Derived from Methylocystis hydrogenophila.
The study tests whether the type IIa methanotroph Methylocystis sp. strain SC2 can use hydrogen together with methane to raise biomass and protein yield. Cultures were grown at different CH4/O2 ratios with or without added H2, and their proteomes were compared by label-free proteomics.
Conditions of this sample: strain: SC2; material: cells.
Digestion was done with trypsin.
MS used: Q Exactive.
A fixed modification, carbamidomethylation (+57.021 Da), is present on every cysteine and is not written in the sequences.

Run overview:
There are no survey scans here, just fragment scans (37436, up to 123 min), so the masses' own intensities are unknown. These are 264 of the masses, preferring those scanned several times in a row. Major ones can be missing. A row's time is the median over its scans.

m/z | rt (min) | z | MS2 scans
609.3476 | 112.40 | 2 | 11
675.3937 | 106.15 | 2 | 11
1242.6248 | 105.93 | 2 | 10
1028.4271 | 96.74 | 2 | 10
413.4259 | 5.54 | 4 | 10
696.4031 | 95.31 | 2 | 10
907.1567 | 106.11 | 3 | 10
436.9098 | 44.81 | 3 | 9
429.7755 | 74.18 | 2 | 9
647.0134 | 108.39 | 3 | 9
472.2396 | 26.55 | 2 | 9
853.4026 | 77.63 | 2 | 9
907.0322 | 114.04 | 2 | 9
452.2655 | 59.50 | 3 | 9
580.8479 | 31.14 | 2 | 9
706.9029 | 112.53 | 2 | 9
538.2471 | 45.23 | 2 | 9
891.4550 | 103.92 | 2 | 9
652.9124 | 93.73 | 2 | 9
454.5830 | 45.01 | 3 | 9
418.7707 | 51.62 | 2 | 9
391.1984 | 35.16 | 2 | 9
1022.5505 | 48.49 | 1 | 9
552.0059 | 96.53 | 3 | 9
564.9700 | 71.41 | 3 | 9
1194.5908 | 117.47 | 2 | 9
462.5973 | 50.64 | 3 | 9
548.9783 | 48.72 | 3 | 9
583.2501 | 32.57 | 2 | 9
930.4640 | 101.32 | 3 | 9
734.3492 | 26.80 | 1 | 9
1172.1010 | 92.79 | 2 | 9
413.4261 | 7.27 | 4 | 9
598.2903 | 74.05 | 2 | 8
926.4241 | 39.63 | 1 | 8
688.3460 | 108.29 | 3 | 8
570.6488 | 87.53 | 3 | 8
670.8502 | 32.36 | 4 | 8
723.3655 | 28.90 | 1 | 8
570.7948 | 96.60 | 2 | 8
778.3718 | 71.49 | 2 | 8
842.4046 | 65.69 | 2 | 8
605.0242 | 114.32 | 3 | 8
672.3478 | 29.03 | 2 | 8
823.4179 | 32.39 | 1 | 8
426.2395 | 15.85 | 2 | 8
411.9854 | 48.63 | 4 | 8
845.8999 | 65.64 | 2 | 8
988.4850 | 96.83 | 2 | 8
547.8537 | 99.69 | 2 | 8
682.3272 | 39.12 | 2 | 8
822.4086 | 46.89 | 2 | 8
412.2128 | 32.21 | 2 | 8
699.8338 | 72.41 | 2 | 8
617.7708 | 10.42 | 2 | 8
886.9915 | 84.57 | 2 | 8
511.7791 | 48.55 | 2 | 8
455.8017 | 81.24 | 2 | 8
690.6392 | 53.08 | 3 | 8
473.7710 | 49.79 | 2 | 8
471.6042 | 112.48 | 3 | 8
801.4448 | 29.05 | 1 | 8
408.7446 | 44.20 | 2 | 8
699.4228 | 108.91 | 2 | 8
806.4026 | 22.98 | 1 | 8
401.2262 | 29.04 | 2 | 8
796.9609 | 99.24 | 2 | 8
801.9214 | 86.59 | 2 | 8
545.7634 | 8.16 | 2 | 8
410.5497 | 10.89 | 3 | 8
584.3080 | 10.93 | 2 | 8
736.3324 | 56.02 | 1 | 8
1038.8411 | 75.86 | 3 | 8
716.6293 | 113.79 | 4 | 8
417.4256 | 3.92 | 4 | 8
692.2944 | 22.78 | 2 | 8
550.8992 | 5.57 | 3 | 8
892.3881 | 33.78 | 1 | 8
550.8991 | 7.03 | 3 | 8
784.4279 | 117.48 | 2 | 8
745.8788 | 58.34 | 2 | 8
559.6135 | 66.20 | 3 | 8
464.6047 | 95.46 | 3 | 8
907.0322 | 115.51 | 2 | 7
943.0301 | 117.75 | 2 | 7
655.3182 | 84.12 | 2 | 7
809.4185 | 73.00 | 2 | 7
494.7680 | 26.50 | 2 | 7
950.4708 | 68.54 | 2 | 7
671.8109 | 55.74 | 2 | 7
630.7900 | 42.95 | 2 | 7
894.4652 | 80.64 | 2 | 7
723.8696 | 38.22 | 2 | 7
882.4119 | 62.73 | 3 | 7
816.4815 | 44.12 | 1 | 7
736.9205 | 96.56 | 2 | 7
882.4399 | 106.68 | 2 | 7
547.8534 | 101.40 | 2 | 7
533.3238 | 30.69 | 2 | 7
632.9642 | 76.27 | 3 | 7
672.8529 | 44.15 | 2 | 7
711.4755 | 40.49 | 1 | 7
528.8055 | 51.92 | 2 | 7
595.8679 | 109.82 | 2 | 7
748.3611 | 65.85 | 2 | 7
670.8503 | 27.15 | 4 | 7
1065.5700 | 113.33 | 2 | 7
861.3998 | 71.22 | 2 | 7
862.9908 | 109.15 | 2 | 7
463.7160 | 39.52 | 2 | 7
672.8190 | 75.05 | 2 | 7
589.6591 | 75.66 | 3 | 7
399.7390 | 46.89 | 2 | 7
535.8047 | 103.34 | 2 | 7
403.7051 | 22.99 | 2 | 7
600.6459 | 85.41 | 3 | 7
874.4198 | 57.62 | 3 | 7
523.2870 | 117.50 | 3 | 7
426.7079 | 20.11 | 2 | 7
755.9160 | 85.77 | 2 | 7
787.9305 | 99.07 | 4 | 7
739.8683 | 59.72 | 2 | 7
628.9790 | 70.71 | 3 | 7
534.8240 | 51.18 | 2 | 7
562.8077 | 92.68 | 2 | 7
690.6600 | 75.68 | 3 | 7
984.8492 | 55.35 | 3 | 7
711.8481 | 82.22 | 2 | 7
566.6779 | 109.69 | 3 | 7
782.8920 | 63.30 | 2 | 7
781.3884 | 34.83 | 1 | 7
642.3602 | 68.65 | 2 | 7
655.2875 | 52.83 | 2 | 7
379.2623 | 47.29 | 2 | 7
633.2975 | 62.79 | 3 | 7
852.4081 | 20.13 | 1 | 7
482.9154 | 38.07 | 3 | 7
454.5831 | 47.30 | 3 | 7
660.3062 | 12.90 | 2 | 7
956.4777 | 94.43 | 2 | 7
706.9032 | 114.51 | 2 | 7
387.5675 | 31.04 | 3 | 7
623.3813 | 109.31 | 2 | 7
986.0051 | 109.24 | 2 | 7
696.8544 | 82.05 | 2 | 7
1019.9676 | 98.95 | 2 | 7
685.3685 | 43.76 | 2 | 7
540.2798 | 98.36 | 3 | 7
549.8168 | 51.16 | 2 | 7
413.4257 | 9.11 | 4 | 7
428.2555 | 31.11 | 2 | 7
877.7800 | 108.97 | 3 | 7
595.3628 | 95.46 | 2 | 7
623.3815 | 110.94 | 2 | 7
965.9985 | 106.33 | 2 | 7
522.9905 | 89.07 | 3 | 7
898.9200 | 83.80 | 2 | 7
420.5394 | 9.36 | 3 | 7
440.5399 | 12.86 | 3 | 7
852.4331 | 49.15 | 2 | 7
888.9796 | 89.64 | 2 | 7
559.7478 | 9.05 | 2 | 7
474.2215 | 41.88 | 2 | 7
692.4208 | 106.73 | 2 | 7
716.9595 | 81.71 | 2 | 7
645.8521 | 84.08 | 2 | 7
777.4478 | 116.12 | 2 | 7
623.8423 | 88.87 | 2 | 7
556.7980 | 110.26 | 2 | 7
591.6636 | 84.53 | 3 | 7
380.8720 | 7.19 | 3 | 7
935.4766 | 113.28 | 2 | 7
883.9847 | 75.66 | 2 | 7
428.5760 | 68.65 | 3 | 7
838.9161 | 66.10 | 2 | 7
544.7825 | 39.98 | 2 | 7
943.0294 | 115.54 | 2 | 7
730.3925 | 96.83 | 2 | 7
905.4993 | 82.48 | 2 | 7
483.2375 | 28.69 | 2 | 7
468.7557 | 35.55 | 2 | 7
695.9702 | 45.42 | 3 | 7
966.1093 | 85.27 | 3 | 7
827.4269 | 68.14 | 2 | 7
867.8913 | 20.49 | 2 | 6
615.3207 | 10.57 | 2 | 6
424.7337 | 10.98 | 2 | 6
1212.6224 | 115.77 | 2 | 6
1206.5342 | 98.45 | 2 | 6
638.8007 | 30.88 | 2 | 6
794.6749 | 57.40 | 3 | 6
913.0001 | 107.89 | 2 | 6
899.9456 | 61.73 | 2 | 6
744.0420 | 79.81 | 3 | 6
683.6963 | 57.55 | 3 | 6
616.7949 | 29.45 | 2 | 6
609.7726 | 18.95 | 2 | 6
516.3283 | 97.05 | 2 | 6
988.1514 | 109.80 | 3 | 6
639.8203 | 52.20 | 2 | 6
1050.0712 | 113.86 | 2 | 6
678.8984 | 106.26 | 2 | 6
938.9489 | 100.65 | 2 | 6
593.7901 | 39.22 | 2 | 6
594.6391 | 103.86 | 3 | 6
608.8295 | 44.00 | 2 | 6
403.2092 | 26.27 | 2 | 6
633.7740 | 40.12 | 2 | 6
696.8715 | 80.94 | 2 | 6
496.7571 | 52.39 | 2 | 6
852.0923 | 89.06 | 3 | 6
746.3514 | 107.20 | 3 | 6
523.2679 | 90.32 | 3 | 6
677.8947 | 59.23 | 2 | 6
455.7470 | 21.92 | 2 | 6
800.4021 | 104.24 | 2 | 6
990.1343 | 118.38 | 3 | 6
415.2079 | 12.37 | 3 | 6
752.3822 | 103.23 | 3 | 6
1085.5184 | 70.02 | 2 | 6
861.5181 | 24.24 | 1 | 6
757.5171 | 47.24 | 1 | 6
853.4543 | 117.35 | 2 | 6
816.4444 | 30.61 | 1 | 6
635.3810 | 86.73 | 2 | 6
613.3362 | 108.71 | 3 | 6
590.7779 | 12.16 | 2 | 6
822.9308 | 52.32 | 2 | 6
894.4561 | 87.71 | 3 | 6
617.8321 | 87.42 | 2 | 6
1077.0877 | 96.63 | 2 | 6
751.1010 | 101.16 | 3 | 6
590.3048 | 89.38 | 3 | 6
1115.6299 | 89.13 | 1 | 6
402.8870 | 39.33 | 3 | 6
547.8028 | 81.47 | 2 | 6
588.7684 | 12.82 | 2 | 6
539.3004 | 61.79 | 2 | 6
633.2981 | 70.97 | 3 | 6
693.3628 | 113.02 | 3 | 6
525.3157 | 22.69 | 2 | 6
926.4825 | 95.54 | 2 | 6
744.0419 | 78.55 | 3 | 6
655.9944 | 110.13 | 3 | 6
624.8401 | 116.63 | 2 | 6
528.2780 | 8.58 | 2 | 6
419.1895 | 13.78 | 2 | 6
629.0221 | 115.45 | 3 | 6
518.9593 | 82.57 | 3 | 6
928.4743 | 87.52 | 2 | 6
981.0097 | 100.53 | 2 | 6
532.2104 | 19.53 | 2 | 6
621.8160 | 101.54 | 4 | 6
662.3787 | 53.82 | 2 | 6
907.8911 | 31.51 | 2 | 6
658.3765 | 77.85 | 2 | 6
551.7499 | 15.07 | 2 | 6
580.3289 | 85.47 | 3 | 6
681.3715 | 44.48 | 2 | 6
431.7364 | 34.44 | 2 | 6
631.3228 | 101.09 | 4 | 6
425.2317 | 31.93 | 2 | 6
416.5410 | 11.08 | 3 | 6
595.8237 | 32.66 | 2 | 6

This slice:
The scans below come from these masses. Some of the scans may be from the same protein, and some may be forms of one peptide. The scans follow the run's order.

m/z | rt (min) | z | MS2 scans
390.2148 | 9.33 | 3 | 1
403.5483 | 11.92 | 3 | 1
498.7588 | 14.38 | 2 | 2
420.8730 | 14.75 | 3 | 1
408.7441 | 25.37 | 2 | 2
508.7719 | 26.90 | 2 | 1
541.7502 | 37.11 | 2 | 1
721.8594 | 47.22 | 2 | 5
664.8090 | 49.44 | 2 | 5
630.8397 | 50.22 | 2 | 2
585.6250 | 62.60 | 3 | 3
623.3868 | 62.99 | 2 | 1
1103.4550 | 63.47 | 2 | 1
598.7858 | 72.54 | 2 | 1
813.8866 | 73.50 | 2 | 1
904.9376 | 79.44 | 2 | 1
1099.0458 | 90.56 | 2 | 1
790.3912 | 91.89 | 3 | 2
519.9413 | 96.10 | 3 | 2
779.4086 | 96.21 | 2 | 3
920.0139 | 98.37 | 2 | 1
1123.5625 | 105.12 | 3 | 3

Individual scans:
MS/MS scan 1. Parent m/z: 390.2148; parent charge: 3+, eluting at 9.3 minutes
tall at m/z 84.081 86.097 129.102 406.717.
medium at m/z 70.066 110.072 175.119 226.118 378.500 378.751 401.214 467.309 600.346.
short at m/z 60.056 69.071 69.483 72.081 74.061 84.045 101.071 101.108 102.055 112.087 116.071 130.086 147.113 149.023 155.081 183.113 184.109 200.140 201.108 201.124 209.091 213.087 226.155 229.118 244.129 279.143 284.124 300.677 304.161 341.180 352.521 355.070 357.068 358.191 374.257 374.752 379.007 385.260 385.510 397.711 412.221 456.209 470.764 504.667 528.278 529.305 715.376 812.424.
Peaks accounted for:
mz,ion
70.07,immonium P
84.05,immonium E-H2O
84.08,immonium K-NH3
86.10,immonium L/I
101.11,immonium K
102.06,immonium E
112.09,immonium R-NH3
175.12,y1
200.14,int AK
201.11,y3++
201.12,a2
213.09,int PD
226.16,int KP
229.12,b2
244.13,int DK
284.12,int PDA
300.68,y5++
304.16,y2
341.18,int DKP
352.52,y9+++
358.19,y6++
397.71,y7-H2O++
401.21,y3
406.72,y7++
412.22,int KPDA
456.21,int DKPD
470.76,y8++
528.28,y9++
529.31,y4
600.35,y5
715.38,y6
812.42,y7
Sequence: IDKPDAKPER (0.99)
Protein: Translation initiation factor IF-2 (infB, A0ABX6EI45, Methylocystis rosea)

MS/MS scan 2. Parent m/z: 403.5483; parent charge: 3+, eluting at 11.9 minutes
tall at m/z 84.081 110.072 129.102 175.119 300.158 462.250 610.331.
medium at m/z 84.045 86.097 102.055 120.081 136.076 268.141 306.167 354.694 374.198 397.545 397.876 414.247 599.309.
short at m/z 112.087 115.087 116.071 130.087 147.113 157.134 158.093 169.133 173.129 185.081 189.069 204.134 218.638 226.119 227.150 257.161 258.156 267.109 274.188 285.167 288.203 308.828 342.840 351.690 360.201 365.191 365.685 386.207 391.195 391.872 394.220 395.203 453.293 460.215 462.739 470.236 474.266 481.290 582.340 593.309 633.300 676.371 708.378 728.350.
Peaks accounted for:
mz,ion
84.05,immonium E-H2O
102.06,immonium E
110.07,immonium H
112.09,immonium R-NH3
158.09,y1-NH3
175.12,y1
189.07,int GM
257.16,y2-NH3
267.11,int EH
268.14,b2-NH3
274.19,y2
285.17,b2
300.16,y5++
308.83,y8+++
365.19,b3-NH3
365.69,b6-NH3++
374.20,b6++
397.55,precursor-H2O+++
397.88,precursor-NH3+++
453.29,a4
462.25,y4
462.74,y8++
481.29,b4
582.34,a5
593.31,b5-NH3
599.31,y5
610.33,b5
728.35,y6
Sequence: QRPVEHGMVR (0.99)
Protein: Translation initiation factor IF-2 (infB, A0ABX6EI45, Methylocystis rosea)

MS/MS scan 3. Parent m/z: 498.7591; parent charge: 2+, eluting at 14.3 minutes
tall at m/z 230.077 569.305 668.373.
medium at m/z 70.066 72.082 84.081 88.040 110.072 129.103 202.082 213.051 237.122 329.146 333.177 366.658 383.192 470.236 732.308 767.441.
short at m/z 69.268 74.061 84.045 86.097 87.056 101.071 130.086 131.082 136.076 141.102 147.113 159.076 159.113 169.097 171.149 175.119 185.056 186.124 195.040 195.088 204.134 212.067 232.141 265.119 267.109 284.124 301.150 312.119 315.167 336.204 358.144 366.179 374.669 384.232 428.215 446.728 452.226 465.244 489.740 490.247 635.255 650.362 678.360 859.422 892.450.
Peaks accounted for:
mz,ion
72.08,immonium V
84.05,immonium E-H2O
84.08,immonium K-NH3
87.06,immonium N
88.04,a1
110.07,immonium H
129.10,y1-H2O
130.09,y1-NH3
147.11,y1
186.12,y2-H2O
202.08,a2
204.13,y2
212.07,b2-H2O
213.05,b2-NH3
230.08,b2
267.11,int HE
301.15,a3
312.12,b3-NH3
315.17,y3-H2O
329.15,b3
333.18,y3
336.20,int VVH
366.18,int VHE
428.22,b4
452.23,y4-H2O
465.24,int VVHE
470.24,y4
490.25,precursor-NH3++
569.31,y5
650.36,y6-H2O
668.37,y6
767.44,y7
Sequence: DNVVVHEGK (0.99)
Protein: Translation initiation factor IF-2 (infB, A0ABX6EI45, Methylocystis rosea)

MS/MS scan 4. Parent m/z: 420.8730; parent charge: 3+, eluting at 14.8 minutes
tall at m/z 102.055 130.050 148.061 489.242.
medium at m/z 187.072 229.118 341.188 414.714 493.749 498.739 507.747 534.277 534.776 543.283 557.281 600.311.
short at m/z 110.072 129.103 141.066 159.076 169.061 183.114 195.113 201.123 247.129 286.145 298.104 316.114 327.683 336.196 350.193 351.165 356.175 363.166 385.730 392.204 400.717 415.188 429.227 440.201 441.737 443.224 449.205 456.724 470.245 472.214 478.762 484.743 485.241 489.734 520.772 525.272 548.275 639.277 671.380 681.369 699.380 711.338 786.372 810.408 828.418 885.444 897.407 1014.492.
Peaks accounted for:
mz,ion
102.06,immonium E
130.05,y1-H2O
148.06,y1
159.08,int EG-CO
169.06,int EG-H2O
187.07,int EG
229.12,y2-H2O
247.13,y2
298.10,int EEG-H2O
316.11,int EEG
341.19,b6-H2O++
350.19,b6++
414.71,b7++
443.22,b8++
472.21,b4
498.74,b9-H2O++
507.75,b9++
548.28,b10-H2O++
557.28,b10++
600.31,b5
671.38,a6
681.37,b6-H2O
699.38,b6
810.41,b7-H2O
828.42,b7
885.44,b8
1014.49,b9
Sequence: REEGKVEGEVE (0.99)
Protein: Small ribosomal subunit protein bS6 (rpsF, A0A3G8M8W6, Methylocystis rosea)

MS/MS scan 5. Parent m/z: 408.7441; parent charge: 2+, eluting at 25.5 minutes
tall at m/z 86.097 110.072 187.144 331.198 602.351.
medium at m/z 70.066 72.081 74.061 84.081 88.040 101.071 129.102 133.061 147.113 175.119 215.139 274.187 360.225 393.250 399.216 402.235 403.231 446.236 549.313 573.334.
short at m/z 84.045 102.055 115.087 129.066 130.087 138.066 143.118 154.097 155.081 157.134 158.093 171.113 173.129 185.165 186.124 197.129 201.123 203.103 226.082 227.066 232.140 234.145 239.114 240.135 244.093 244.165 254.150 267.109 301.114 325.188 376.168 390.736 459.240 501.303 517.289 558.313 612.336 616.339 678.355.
Peaks accounted for:
mz,ion
70.07,immonium P
72.08,immonium V
74.06,a1
84.08,immonium K-NH3
86.10,immonium L/I
129.10,y1-H2O
130.09,y1-NH3
143.12,int VA-CO
147.11,y1
171.11,int VA
173.13,int TV-CO
187.14,a2
197.13,b2-H2O
201.12,int TV
215.14,b2
234.15,y2
331.20,y3
402.24,y4
501.30,y5
602.35,y6
Sequence: TLTVAPSK (0.99)
Protein: Translation initiation factor IF-2 (infB, A0ABX6EI45, Methylocystis rosea)

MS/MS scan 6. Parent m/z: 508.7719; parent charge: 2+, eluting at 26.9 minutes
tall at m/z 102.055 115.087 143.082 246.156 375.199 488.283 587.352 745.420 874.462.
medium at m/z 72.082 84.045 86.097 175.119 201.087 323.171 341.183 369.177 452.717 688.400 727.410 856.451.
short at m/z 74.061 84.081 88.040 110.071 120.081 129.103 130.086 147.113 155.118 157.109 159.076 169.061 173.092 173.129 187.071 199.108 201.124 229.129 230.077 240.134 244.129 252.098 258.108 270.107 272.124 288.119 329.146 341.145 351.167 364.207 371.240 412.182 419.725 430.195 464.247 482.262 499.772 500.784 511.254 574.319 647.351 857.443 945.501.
Peaks accounted for:
mz,ion
72.08,immonium V
74.06,immonium T
84.05,immonium E-H2O
86.10,immonium L/I
102.06,immonium E
115.09,a2
143.08,b2
157.11,y1-H2O
159.08,int GT
169.06,int EG-H2O
173.09,int AE-CO
173.13,int TV-CO
175.12,y1
187.07,int EG
201.09,int AE
201.12,int TV
229.13,y2-NH3
244.13,a3
246.16,y2
258.11,int AEG
270.11,int EGT-H2O
272.12,b3
288.12,int EGT
329.15,b4
364.21,y7-H2O++
375.20,y3
412.18,b5-H2O
430.20,b5
464.25,y9-H2O++
488.28,y4
499.77,precursor-H2O++
511.25,b6-H2O
587.35,y5
688.40,y6
727.41,y7-H2O
745.42,y7
856.45,y8-H2O
857.44,y8-NH3
874.46,y8
945.50,y9
Sequence: AAEGTVIEAR (0.99)
Protein: Translation initiation factor IF-2 (infB, A0ABX6EI45, Methylocystis rosea)

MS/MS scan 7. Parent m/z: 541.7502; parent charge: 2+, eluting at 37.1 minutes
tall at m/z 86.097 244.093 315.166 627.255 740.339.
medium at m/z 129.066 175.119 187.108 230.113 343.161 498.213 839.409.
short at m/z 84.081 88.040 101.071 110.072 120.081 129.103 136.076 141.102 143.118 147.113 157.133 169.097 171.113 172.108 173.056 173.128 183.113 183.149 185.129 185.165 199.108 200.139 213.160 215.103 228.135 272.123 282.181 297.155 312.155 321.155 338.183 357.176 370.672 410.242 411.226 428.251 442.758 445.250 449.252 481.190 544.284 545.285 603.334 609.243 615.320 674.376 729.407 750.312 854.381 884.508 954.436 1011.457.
Peaks accounted for:
mz,ion
86.10,immonium L/I
88.04,immonium D
101.07,a2
129.07,b2
136.08,immonium Y
173.06,int GD
175.12,y1
185.17,int VI-CO
187.11,int DV-CO
213.16,int VI
215.10,int DV
244.09,b3
272.12,int GDV
315.17,a4
321.16,y2-NH3
338.18,y2
343.16,b4
370.67,y5++
481.19,y3-NH3
498.21,y3
609.24,y4-H2O
627.26,y4
740.34,y5
839.41,y6
954.44,y7
1011.46,y8
Sequence: AGDVIECYR (0.99)
Protein: Translation initiation factor IF-2 (infB, A0ABX6EI45, Methylocystis rosea)

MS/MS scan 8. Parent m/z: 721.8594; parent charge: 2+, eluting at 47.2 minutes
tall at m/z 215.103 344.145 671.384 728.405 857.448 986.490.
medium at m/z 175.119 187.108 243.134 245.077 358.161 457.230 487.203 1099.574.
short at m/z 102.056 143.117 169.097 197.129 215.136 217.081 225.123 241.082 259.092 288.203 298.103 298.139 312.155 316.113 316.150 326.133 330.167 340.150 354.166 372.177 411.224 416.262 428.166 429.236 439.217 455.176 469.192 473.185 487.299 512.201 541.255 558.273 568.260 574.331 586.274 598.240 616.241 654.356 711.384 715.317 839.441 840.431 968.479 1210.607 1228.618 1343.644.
Peaks accounted for:
mz,ion
102.06,immonium E
175.12,y1
187.11,a2
215.10,b2
217.08,int DE-CO
225.12,int EL-H2O
241.08,int EE-H2O
243.13,int EL
245.08,int DE
259.09,int EE
288.20,y2
298.10,int EEG-H2O
316.11,int EEG
316.15,a3
326.13,b3-H2O
340.15,int DEL-H2O
344.15,b3
354.17,int ELE-H2O
358.16,int DEL
372.18,int ELE
416.26,y3
429.24,a4
439.22,b4-H2O
457.23,b4
487.20,int DELE
487.30,y4
568.26,b5-H2O
574.33,y5
586.27,b5
654.36,y6-NH3
671.38,y6
711.38,y7-NH3
715.32,b6
728.41,y7
839.44,y8-H2O
857.45,y8
968.48,y9-H2O
986.49,y9
1099.57,y10
1210.61,y11-H2O
1228.62,y11
1343.64,y12
Sequence: VDELEEGPSAQLR (0.99)
Protein: Small ribosomal subunit protein bS6 (rpsF, A0A3G8M8W6, Methylocystis rosea)

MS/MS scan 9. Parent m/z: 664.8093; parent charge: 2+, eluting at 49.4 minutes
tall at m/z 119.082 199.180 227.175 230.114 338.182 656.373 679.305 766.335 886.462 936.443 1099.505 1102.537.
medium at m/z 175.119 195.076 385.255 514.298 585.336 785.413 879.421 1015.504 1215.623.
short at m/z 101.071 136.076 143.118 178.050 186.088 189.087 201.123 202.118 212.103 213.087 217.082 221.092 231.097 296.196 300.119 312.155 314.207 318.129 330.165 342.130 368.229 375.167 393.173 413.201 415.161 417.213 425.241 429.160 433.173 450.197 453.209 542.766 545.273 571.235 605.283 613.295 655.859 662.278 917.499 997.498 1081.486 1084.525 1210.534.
Peaks accounted for:
mz,ion
101.07,immonium Q
136.08,immonium Y
175.12,y1
201.12,int LS
202.12,a2
212.10,b2-H2O
213.09,b2-NH3
221.09,int YG
230.11,b2
338.18,y2
342.13,int PED
375.17,b3-H2O
393.17,b3
429.16,int SPED
433.17,b4-NH3
450.20,b4
453.21,y3
545.27,b5-H2O
605.28,y10-H2O++
662.28,y5-NH3
679.31,y5
766.34,y6
879.42,y7
936.44,y8
1081.49,y9-H2O
1099.51,y9
1210.53,y10-NH3
Sequence: TQYGLSPEDYR (0.99)
Protein: MucR family transcriptional regulator (F7D13_09130, A0ABX6EJI9, Methylocystis rosea)
Probable second peptide in the scan: ILSETEAAEPLR, charge 2, m/z 664.86; its peaks: b2 227.18, b3 314.21, y3 385.26, y4 514.30, y5 585.34, y6 656.37, y7 785.41, y8 886.46, y9 1015.50, y10 1102.54, y11 1215.62

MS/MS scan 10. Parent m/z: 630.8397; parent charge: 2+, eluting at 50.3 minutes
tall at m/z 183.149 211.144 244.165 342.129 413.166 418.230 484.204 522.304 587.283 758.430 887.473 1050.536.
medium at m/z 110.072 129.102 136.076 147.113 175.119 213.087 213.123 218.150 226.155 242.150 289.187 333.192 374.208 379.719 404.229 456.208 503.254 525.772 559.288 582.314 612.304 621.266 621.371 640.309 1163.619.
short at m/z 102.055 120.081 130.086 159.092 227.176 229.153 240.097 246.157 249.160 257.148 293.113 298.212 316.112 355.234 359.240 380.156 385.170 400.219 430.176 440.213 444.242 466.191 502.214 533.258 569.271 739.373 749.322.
Peaks accounted for:
mz,ion
102.06,immonium E
110.07,immonium H
136.08,immonium Y
175.12,y1
183.15,a2
211.14,b2
246.16,y2
293.11,int YE
359.24,y3
374.21,b3
379.72,y6++
444.24,y7++
503.25,b4
522.30,y4
525.77,y8++
582.31,y9++
621.37,y5
640.31,b5
739.37,b6
758.43,y6
887.47,y7
1050.54,y8
1163.62,y9
Sequence: PLYEHVYLAR (0.99)
Protein: Small ribosomal subunit protein bS6 (rpsF, A0A3G8M8W6, Methylocystis rosea)

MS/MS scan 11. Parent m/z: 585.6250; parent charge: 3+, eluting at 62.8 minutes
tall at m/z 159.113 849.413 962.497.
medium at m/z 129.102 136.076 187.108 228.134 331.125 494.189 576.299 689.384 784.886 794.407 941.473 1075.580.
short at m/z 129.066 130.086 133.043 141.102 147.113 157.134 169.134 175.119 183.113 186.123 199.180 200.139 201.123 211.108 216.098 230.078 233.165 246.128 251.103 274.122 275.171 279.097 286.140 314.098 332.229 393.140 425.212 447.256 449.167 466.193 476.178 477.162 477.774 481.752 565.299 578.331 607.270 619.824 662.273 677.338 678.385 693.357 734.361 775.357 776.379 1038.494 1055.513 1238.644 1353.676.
Peaks accounted for:
mz,ion
129.10,y1-H2O
130.09,y1-NH3
133.04,immonium C(cam)
136.08,immonium Y
147.11,y1
159.11,a2
183.11,int VT-H2O
186.12,int GK
187.11,b2
201.12,int VT
216.10,int TN
230.08,int ND
246.13,int IC-CO
251.10,int DY-CO
274.12,int IC
279.10,int DY
331.13,int TND
332.23,y3
393.14,int NDY
425.21,y7++
447.26,y4
481.75,y8++
494.19,int TNDY
576.30,y5
619.82,y10++
662.27,b6-H2O
677.34,y11++
689.38,y6
734.36,y12++
775.36,b7-H2O
784.89,y13++
849.41,y7
962.50,y8
1075.58,y9
1238.64,y10
1353.68,y11
Sequence: SVTNDYIICLEDGKK (0.99)
Protein: MucR family transcriptional regulator (F7D13_09130, A0ABX6EJI9, Methylocystis rosea)

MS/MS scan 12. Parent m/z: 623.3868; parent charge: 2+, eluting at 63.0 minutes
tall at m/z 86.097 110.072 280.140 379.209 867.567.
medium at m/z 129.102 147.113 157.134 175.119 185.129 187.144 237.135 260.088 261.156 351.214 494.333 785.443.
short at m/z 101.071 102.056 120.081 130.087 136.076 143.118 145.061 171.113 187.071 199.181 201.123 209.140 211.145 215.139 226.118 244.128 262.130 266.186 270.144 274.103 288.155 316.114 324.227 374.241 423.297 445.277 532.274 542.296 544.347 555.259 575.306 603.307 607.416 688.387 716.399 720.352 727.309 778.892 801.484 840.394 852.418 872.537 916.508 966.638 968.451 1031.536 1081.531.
Peaks accounted for:
mz,ion
86.10,immonium L/I
110.07,immonium H
129.10,y1-H2O
130.09,y1-NH3
143.12,int VA-CO
147.11,y1
157.13,int AI-CO
171.11,int VA
185.13,int AI
209.14,int HV-CO
211.15,int PL
237.14,int HV
244.13,y2-NH3
261.16,y2
262.13,b3-H2O
280.14,b3
324.23,int PLI
351.21,a4
374.24,y3
379.21,b4
423.30,int VPLI
445.28,y4
494.33,int PLIVA
544.35,y5
607.42,int PLIVAI
867.57,y8
872.54,b9
966.64,y9
Sequence: AAHVPLIVAINK (0.99)
Protein: Translation initiation factor IF-2 (infB, A0ABX6EI45, Methylocystis rosea)

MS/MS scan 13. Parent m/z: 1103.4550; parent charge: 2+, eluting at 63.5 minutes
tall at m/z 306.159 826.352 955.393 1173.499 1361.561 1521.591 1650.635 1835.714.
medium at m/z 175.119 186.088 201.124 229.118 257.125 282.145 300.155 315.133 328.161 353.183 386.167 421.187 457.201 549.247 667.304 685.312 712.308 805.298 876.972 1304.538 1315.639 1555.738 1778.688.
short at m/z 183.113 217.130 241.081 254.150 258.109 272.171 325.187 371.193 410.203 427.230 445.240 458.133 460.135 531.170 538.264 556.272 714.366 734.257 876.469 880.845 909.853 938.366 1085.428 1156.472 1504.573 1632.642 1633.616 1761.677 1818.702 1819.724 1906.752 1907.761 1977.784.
Peaks accounted for:
mz,ion
175.12,y1
186.09,int GQ
201.12,a2
229.12,b2
257.13,int AGQ
258.11,int QE
282.15,b3-H2O
300.16,b3
306.16,y2
328.16,int AAGQ
353.18,b4-H2O
371.19,b4
386.17,int AGQE
410.20,b5-H2O
421.19,y3
538.26,b6-H2O
549.25,y4
556.27,b6
667.30,b7-H2O
685.31,b7
712.31,y5
826.35,y6
880.85,y14-H2O++
909.85,y15-NH3++
938.37,y7-NH3
955.39,y7
1085.43,y8-NH3
1156.47,y9-NH3
1173.50,y9
1304.54,y10
1361.56,y11
1504.57,y12-NH3
1521.59,y12
1633.62,y13-NH3
1650.64,y13
1761.68,y14-NH3
1778.69,y14
1818.70,y15-NH3
1835.71,y15
1906.75,y16
1907.76,y16 M+1
1977.78,y17
Sequence: EVAAGQECGMAFENYQDMR (0.99)
Protein: Translation initiation factor IF-2 (infB, A0ABX6EI45, Methylocystis rosea)

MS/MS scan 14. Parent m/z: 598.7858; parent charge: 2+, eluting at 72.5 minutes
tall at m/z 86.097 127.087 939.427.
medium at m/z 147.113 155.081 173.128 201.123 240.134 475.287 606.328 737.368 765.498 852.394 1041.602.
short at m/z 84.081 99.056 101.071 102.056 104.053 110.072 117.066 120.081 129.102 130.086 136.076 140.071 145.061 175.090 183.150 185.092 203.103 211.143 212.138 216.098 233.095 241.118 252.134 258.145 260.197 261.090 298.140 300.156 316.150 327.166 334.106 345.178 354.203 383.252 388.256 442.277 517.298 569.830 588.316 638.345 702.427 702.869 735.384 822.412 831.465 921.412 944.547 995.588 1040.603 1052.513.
Peaks accounted for:
mz,ion
84.08,immonium K-NH3
86.10,immonium L/I
101.07,immonium Q
104.05,immonium M
117.07,a2
129.10,y1-H2O
130.09,y1-NH3
145.06,b2
147.11,y1
173.13,int SL-CO
201.12,int SL
216.10,int SQ
240.13,b3-H2O
258.15,b3
260.20,y2
298.14,int LSD-H2O
316.15,int LSD
327.17,b4-H2O
334.11,int SDM
345.18,b4
388.26,y3
475.29,y4
588.32,y5-H2O
606.33,y5
737.37,y6
852.39,y7
921.41,y8-H2O
939.43,y8
1052.51,y9
Sequence: GSLSDMMSQLK (0.99)
Protein: Translation initiation factor IF-2 (infB, A0ABX6EI45, Methylocystis rosea)

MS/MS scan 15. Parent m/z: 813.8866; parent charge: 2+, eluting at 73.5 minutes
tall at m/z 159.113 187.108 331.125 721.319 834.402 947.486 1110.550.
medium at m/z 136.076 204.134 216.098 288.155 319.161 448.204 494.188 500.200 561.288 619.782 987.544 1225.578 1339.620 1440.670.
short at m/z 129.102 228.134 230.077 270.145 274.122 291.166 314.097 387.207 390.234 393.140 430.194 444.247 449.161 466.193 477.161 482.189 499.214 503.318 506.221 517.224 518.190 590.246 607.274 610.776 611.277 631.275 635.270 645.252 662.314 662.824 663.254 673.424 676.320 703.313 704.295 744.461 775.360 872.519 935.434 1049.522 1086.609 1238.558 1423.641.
Compared with scan 11, this peptide measures about 128.09 Da lighter. The peaks in common include that scan's b2. Shifted by that mass: scan 11's y3 to 204.13 (y2 here), y4 to 319.16 (y3 here), y5 to 448.20 (y4 here), y6 to 561.29 (y5 here), y7 to 721.32 (y6 here).
Peaks accounted for:
mz,ion
129.10,y1-H2O
136.08,immonium Y
159.11,a2
187.11,b2
204.13,y2
216.10,int TN
230.08,int ND
270.15,b3-H2O
274.12,int IC
288.16,b3
319.16,y3
331.13,int TND
387.21,int IIC
393.14,int NDY
430.19,y4-H2O
448.20,y4
494.19,int TNDY
499.21,b5-H2O
500.20,b5-NH3
506.22,int NDYI
517.22,b5
518.19,int CLED
561.29,y5
703.31,y6-H2O
704.30,y6-NH3
721.32,y6
775.36,b7-H2O
834.40,y7
947.49,y8
1110.55,y9
1225.58,y10
1339.62,y11
1423.64,b12
1440.67,y12
Sequence: SVTNDYIICLEDGK (0.99)
Protein: MucR family transcriptional regulator (F7D13_09130, A0ABX6EJI9, Methylocystis rosea)

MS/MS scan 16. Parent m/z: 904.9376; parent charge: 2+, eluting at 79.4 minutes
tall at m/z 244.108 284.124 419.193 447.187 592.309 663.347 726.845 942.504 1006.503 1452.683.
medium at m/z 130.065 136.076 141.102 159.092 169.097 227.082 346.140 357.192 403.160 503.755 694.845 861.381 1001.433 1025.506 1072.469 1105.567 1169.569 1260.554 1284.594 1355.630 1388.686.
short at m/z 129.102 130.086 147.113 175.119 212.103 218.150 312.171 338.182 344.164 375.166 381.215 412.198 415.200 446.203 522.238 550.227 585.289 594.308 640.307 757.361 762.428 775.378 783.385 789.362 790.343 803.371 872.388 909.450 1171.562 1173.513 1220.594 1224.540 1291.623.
Peaks accounted for:
mz,ion
129.10,y1-H2O
130.09,y1-NH3
136.08,immonium Y
141.10,int PA-CO
147.11,y1
159.09,immonium W
169.10,int PA
212.10,int PN
218.15,y2
244.11,b2
284.12,int PAD
344.16,int PM(+15.99)V
357.19,b3
375.17,int PNY
381.22,y3
415.20,int PM(+15.99)VA
446.20,int APNY
447.19,int PADY
503.76,y9++
585.29,y10++
592.31,y5
640.31,b6
663.35,y6
694.85,y13-CH4SO++
726.85,y13++
775.38,a7
783.39,y14++
803.37,b7
909.45,y8
942.50,y9-CH4SO
1006.50,y9
1105.57,y10-CH4SO
1169.57,y10
1220.59,y11-CH4SO
1284.59,y11
1355.63,y12
1388.69,y13-CH4SO
1452.68,y13
Sequence: WGLPADYPM(+15.99)VAPNYAK (0.99)
Protein: MucR family transcriptional regulator (F7D13_09130, A0ABX6EJI9, Methylocystis rosea)

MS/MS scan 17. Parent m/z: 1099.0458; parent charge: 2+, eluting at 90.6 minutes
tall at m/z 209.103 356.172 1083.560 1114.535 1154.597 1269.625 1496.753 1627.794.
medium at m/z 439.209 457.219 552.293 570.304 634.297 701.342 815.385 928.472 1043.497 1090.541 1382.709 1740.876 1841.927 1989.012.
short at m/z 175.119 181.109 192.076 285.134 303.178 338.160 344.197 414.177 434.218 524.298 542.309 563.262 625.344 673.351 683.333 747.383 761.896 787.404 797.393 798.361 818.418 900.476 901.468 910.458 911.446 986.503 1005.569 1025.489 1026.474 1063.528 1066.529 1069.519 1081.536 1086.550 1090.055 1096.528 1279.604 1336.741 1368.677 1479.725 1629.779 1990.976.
Peaks accounted for:
mz,ion
175.12,y1
181.11,a2
209.10,b2
285.13,int HF
303.18,y2
338.16,b3-H2O
356.17,b3
434.22,y3
439.21,b4-H2O
457.22,b4
542.31,a5
552.29,b5-H2O
563.26,y4
570.30,b5
634.30,y5
673.35,a6
683.33,b6-H2O
701.34,b6
747.38,y6
798.36,b7-NH3
815.39,b7
818.42,y7
900.48,a8
910.46,b8-H2O
911.45,b8-NH3
928.47,b8
986.50,y9
1025.49,b9-H2O
1026.47,b9-NH3
1043.50,b9
1063.53,y19++
1066.53,y10-NH3
1083.56,y10
1090.54,precursor-NH3++
1096.53,b10-H2O
1114.54,b10
1154.60,y11
1269.63,y12
1382.71,y13
1479.73,y14-NH3
1496.75,y14
1627.79,y15
1740.88,y16
1841.93,y17
Sequence: AHFTLMNIDAPPAALAEMQR (0.99)
Protein: Small ribosomal subunit protein bS6 (rpsF, A0A3G8M8W6, Methylocystis rosea)

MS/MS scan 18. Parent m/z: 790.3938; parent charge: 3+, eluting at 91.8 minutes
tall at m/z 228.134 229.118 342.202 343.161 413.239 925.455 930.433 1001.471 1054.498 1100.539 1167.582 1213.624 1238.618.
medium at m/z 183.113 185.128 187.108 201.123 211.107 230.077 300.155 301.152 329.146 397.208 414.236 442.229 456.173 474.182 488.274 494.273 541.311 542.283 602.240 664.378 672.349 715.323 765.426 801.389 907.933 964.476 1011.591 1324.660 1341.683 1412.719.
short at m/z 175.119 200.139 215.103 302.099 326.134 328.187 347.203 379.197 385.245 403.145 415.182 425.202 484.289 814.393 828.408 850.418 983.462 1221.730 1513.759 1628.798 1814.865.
Peaks accounted for: -
Sequence: none found

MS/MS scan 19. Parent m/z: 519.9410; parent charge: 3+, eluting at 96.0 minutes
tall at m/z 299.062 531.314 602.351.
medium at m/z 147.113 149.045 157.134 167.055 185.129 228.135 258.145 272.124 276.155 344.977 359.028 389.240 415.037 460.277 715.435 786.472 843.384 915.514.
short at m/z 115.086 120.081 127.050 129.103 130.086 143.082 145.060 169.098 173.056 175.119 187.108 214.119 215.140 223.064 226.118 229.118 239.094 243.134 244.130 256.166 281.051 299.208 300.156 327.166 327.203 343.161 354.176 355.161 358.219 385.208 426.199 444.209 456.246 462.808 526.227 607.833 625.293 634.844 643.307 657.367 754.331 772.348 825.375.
Peaks accounted for:
mz,ion
115.09,int AA-CO
129.10,y1-H2O
130.09,y1-NH3
143.08,int AA
145.06,a2
147.11,y1
157.13,int AI-CO
169.10,int SV-H2O
173.06,b2
185.13,int AI
187.11,int SV
214.12,int AAA
215.14,int LE-CO
228.14,int VQ
229.12,int VE
243.13,int LE
244.13,a3
256.17,int AIA
258.15,y2-H2O
272.12,b3
276.16,y2
300.16,int VEA
327.20,int AIAA
343.16,int DVQ
358.22,y7++
385.21,int EAIA
389.24,y3
460.28,y4
526.23,b6-H2O
531.31,y5
602.35,y6
625.29,b7-H2O
634.84,y13-H2O++
643.31,b7
715.44,y7
754.33,b8-H2O
772.35,b8
786.47,y8
825.38,b9-H2O
843.38,b9
915.51,y9
Sequence: GDVQGSVEAIAAALEK (0.99)
Protein: Translation initiation factor IF-2 (infB, A0ABX6EI45, Methylocystis rosea)

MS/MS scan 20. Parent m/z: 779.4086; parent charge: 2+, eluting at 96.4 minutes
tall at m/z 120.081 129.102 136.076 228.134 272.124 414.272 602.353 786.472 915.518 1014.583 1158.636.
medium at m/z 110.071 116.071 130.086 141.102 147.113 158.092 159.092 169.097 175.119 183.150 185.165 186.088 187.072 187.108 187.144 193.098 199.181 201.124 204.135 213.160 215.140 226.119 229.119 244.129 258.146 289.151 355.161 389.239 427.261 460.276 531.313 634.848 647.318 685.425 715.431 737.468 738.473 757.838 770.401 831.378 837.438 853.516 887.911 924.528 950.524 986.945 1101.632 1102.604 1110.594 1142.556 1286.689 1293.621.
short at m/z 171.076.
Same neutral mass as scan 19, in a different charge state and at about the same time. Shared peaks include scan 19's y1, y3, y4, y5, y6, y7, y8 and y9.
Peaks accounted for:
mz,ion
129.10,y1-H2O
130.09,y1-NH3
147.11,y1
244.13,a3
258.15,y2-H2O
272.12,b3
389.24,y3
460.28,y4
531.31,y5
602.35,y6
634.85,y13-H2O++
715.43,y7
770.40,precursor-H2O++
786.47,y8
915.52,y9
1014.58,y10
1158.64,y12
1286.69,y13
Sequence: GDVQGSVEAIAAALEK (0.99)
Protein: Translation initiation factor IF-2 (infB, A0ABX6EI45, Methylocystis rosea)

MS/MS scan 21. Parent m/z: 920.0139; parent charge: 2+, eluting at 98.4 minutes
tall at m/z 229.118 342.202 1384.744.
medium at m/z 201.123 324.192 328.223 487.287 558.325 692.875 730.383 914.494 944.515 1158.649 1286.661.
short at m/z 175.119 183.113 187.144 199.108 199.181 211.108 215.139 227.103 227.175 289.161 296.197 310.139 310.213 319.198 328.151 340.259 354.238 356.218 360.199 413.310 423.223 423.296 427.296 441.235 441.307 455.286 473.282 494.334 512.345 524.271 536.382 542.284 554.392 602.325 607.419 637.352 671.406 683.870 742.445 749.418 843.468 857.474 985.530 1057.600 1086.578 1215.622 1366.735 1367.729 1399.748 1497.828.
Peaks accounted for:
mz,ion
175.12,y1
199.11,int PE-CO
199.18,int IL-CO
201.12,a2
211.11,b2-H2O
227.10,int PE
227.18,int IL
229.12,b2
289.16,y2
310.14,int PET-H2O
324.19,b3-H2O
328.15,int PET
342.20,b3
360.20,y3
423.30,int VILP
441.24,int LPET
455.29,b4
473.28,y4
542.28,int PETIT
602.33,y5
683.87,y12-H2O++
692.88,y12++
730.38,y6
749.42,y13++
843.47,y7
944.52,y8
1057.60,y9
1158.65,y10
1366.74,b12
1367.73,b12 M+1
1384.74,y12
1497.83,y13
Sequence: EVILPETITIQELANR (0.99)
Protein: Translation initiation factor IF-2 (infB, A0ABX6EI45, Methylocystis rosea)
Probable second peptide in the scan: TILLLAETAGDAIAPATAK, charge 2, m/z 920.52; its peaks: b2 215.14, y3 319.20, b3 328.22, b4 441.31, y5 487.29, b5 554.39, y6 558.33, y7 671.41, y8 742.45, y9 857.47, y10 914.49, y11 985.53, y12 1086.58, y13 1215.62, y14 1286.66, y15 1399.75

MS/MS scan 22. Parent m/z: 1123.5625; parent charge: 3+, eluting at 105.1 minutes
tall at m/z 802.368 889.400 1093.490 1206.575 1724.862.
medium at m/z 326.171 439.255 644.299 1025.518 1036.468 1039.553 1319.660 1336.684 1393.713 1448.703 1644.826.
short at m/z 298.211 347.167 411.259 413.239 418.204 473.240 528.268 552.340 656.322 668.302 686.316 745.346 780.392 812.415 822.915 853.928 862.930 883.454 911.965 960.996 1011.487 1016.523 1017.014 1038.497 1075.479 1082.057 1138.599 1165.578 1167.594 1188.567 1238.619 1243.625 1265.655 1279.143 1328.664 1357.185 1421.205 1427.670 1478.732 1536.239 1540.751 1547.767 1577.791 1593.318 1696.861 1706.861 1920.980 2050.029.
Peaks accounted for: -
Sequence: unidentified

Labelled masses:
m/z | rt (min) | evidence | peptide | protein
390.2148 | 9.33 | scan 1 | IDKPDAKPER | infB
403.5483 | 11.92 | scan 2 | QRPVEHGMVR | infB
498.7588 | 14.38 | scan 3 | DNVVVHEGK | infB
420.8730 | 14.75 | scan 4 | REEGKVEGEVE | rpsF
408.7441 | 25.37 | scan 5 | TLTVAPSK | infB
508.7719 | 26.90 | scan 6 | AAEGTVIEAR | infB
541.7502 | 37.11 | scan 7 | AGDVIECYR | infB
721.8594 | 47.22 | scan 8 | VDELEEGPSAQLR | rpsF
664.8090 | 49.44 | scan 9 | TQYGLSPEDYR | MucR family transcriptional regulator (A0ABX6EJI9)
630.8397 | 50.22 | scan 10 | PLYEHVYLAR | rpsF
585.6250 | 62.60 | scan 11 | SVTNDYIICLEDGKK | MucR family transcriptional regulator (A0ABX6EJI9)
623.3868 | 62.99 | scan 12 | AAHVPLIVAINK | infB
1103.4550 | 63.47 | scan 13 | EVAAGQECGMAFENYQDMR | infB
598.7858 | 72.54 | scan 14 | GSLSDMMSQLK | infB
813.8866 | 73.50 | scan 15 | SVTNDYIICLEDGK | MucR family transcriptional regulator (A0ABX6EJI9)
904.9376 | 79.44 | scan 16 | WGLPADYPM(+15.99)VAPNYAK | MucR family transcriptional regulator (A0ABX6EJI9)
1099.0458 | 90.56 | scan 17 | AHFTLMNIDAPPAALAEMQR | rpsF
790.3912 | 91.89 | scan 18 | unassigned | -
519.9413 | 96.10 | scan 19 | GDVQGSVEAIAAALEK | infB
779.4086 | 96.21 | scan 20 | GDVQGSVEAIAAALEK | infB
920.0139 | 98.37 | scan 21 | EVILPETITIQELANR | infB
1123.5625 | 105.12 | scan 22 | unassigned | -

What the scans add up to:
- Scans 1, 2, 3, 5, 6, 7, 12, 13, 14, 19, 20 and 21: 11 peptides of Translation initiation factor IF-2 (infB, A0ABX6EI45, Methylocystis rosea). These scans cover residues 11-18, 24-33, 289-304, 469-490, 545-554, 655-665, 678-693, 816-824 and 837-864 of its 872 residues.
- Scans 4, 8, 10 and 17: 4 peptides of Small ribosomal subunit protein bS6 (rpsF, A0A3G8M8W6, Methylocystis rosea). These scans cover residues 2-11, 58-77, 93-105 and 141-151 of its 151 residues.
- Scans 9, 11, 15 and 16: 4 peptides of MucR family transcriptional regulator (F7D13_09130, A0ABX6EJI9, Methylocystis rosea). These scans cover residues 63-77, 87-97 and 100-115 of its 135 residues.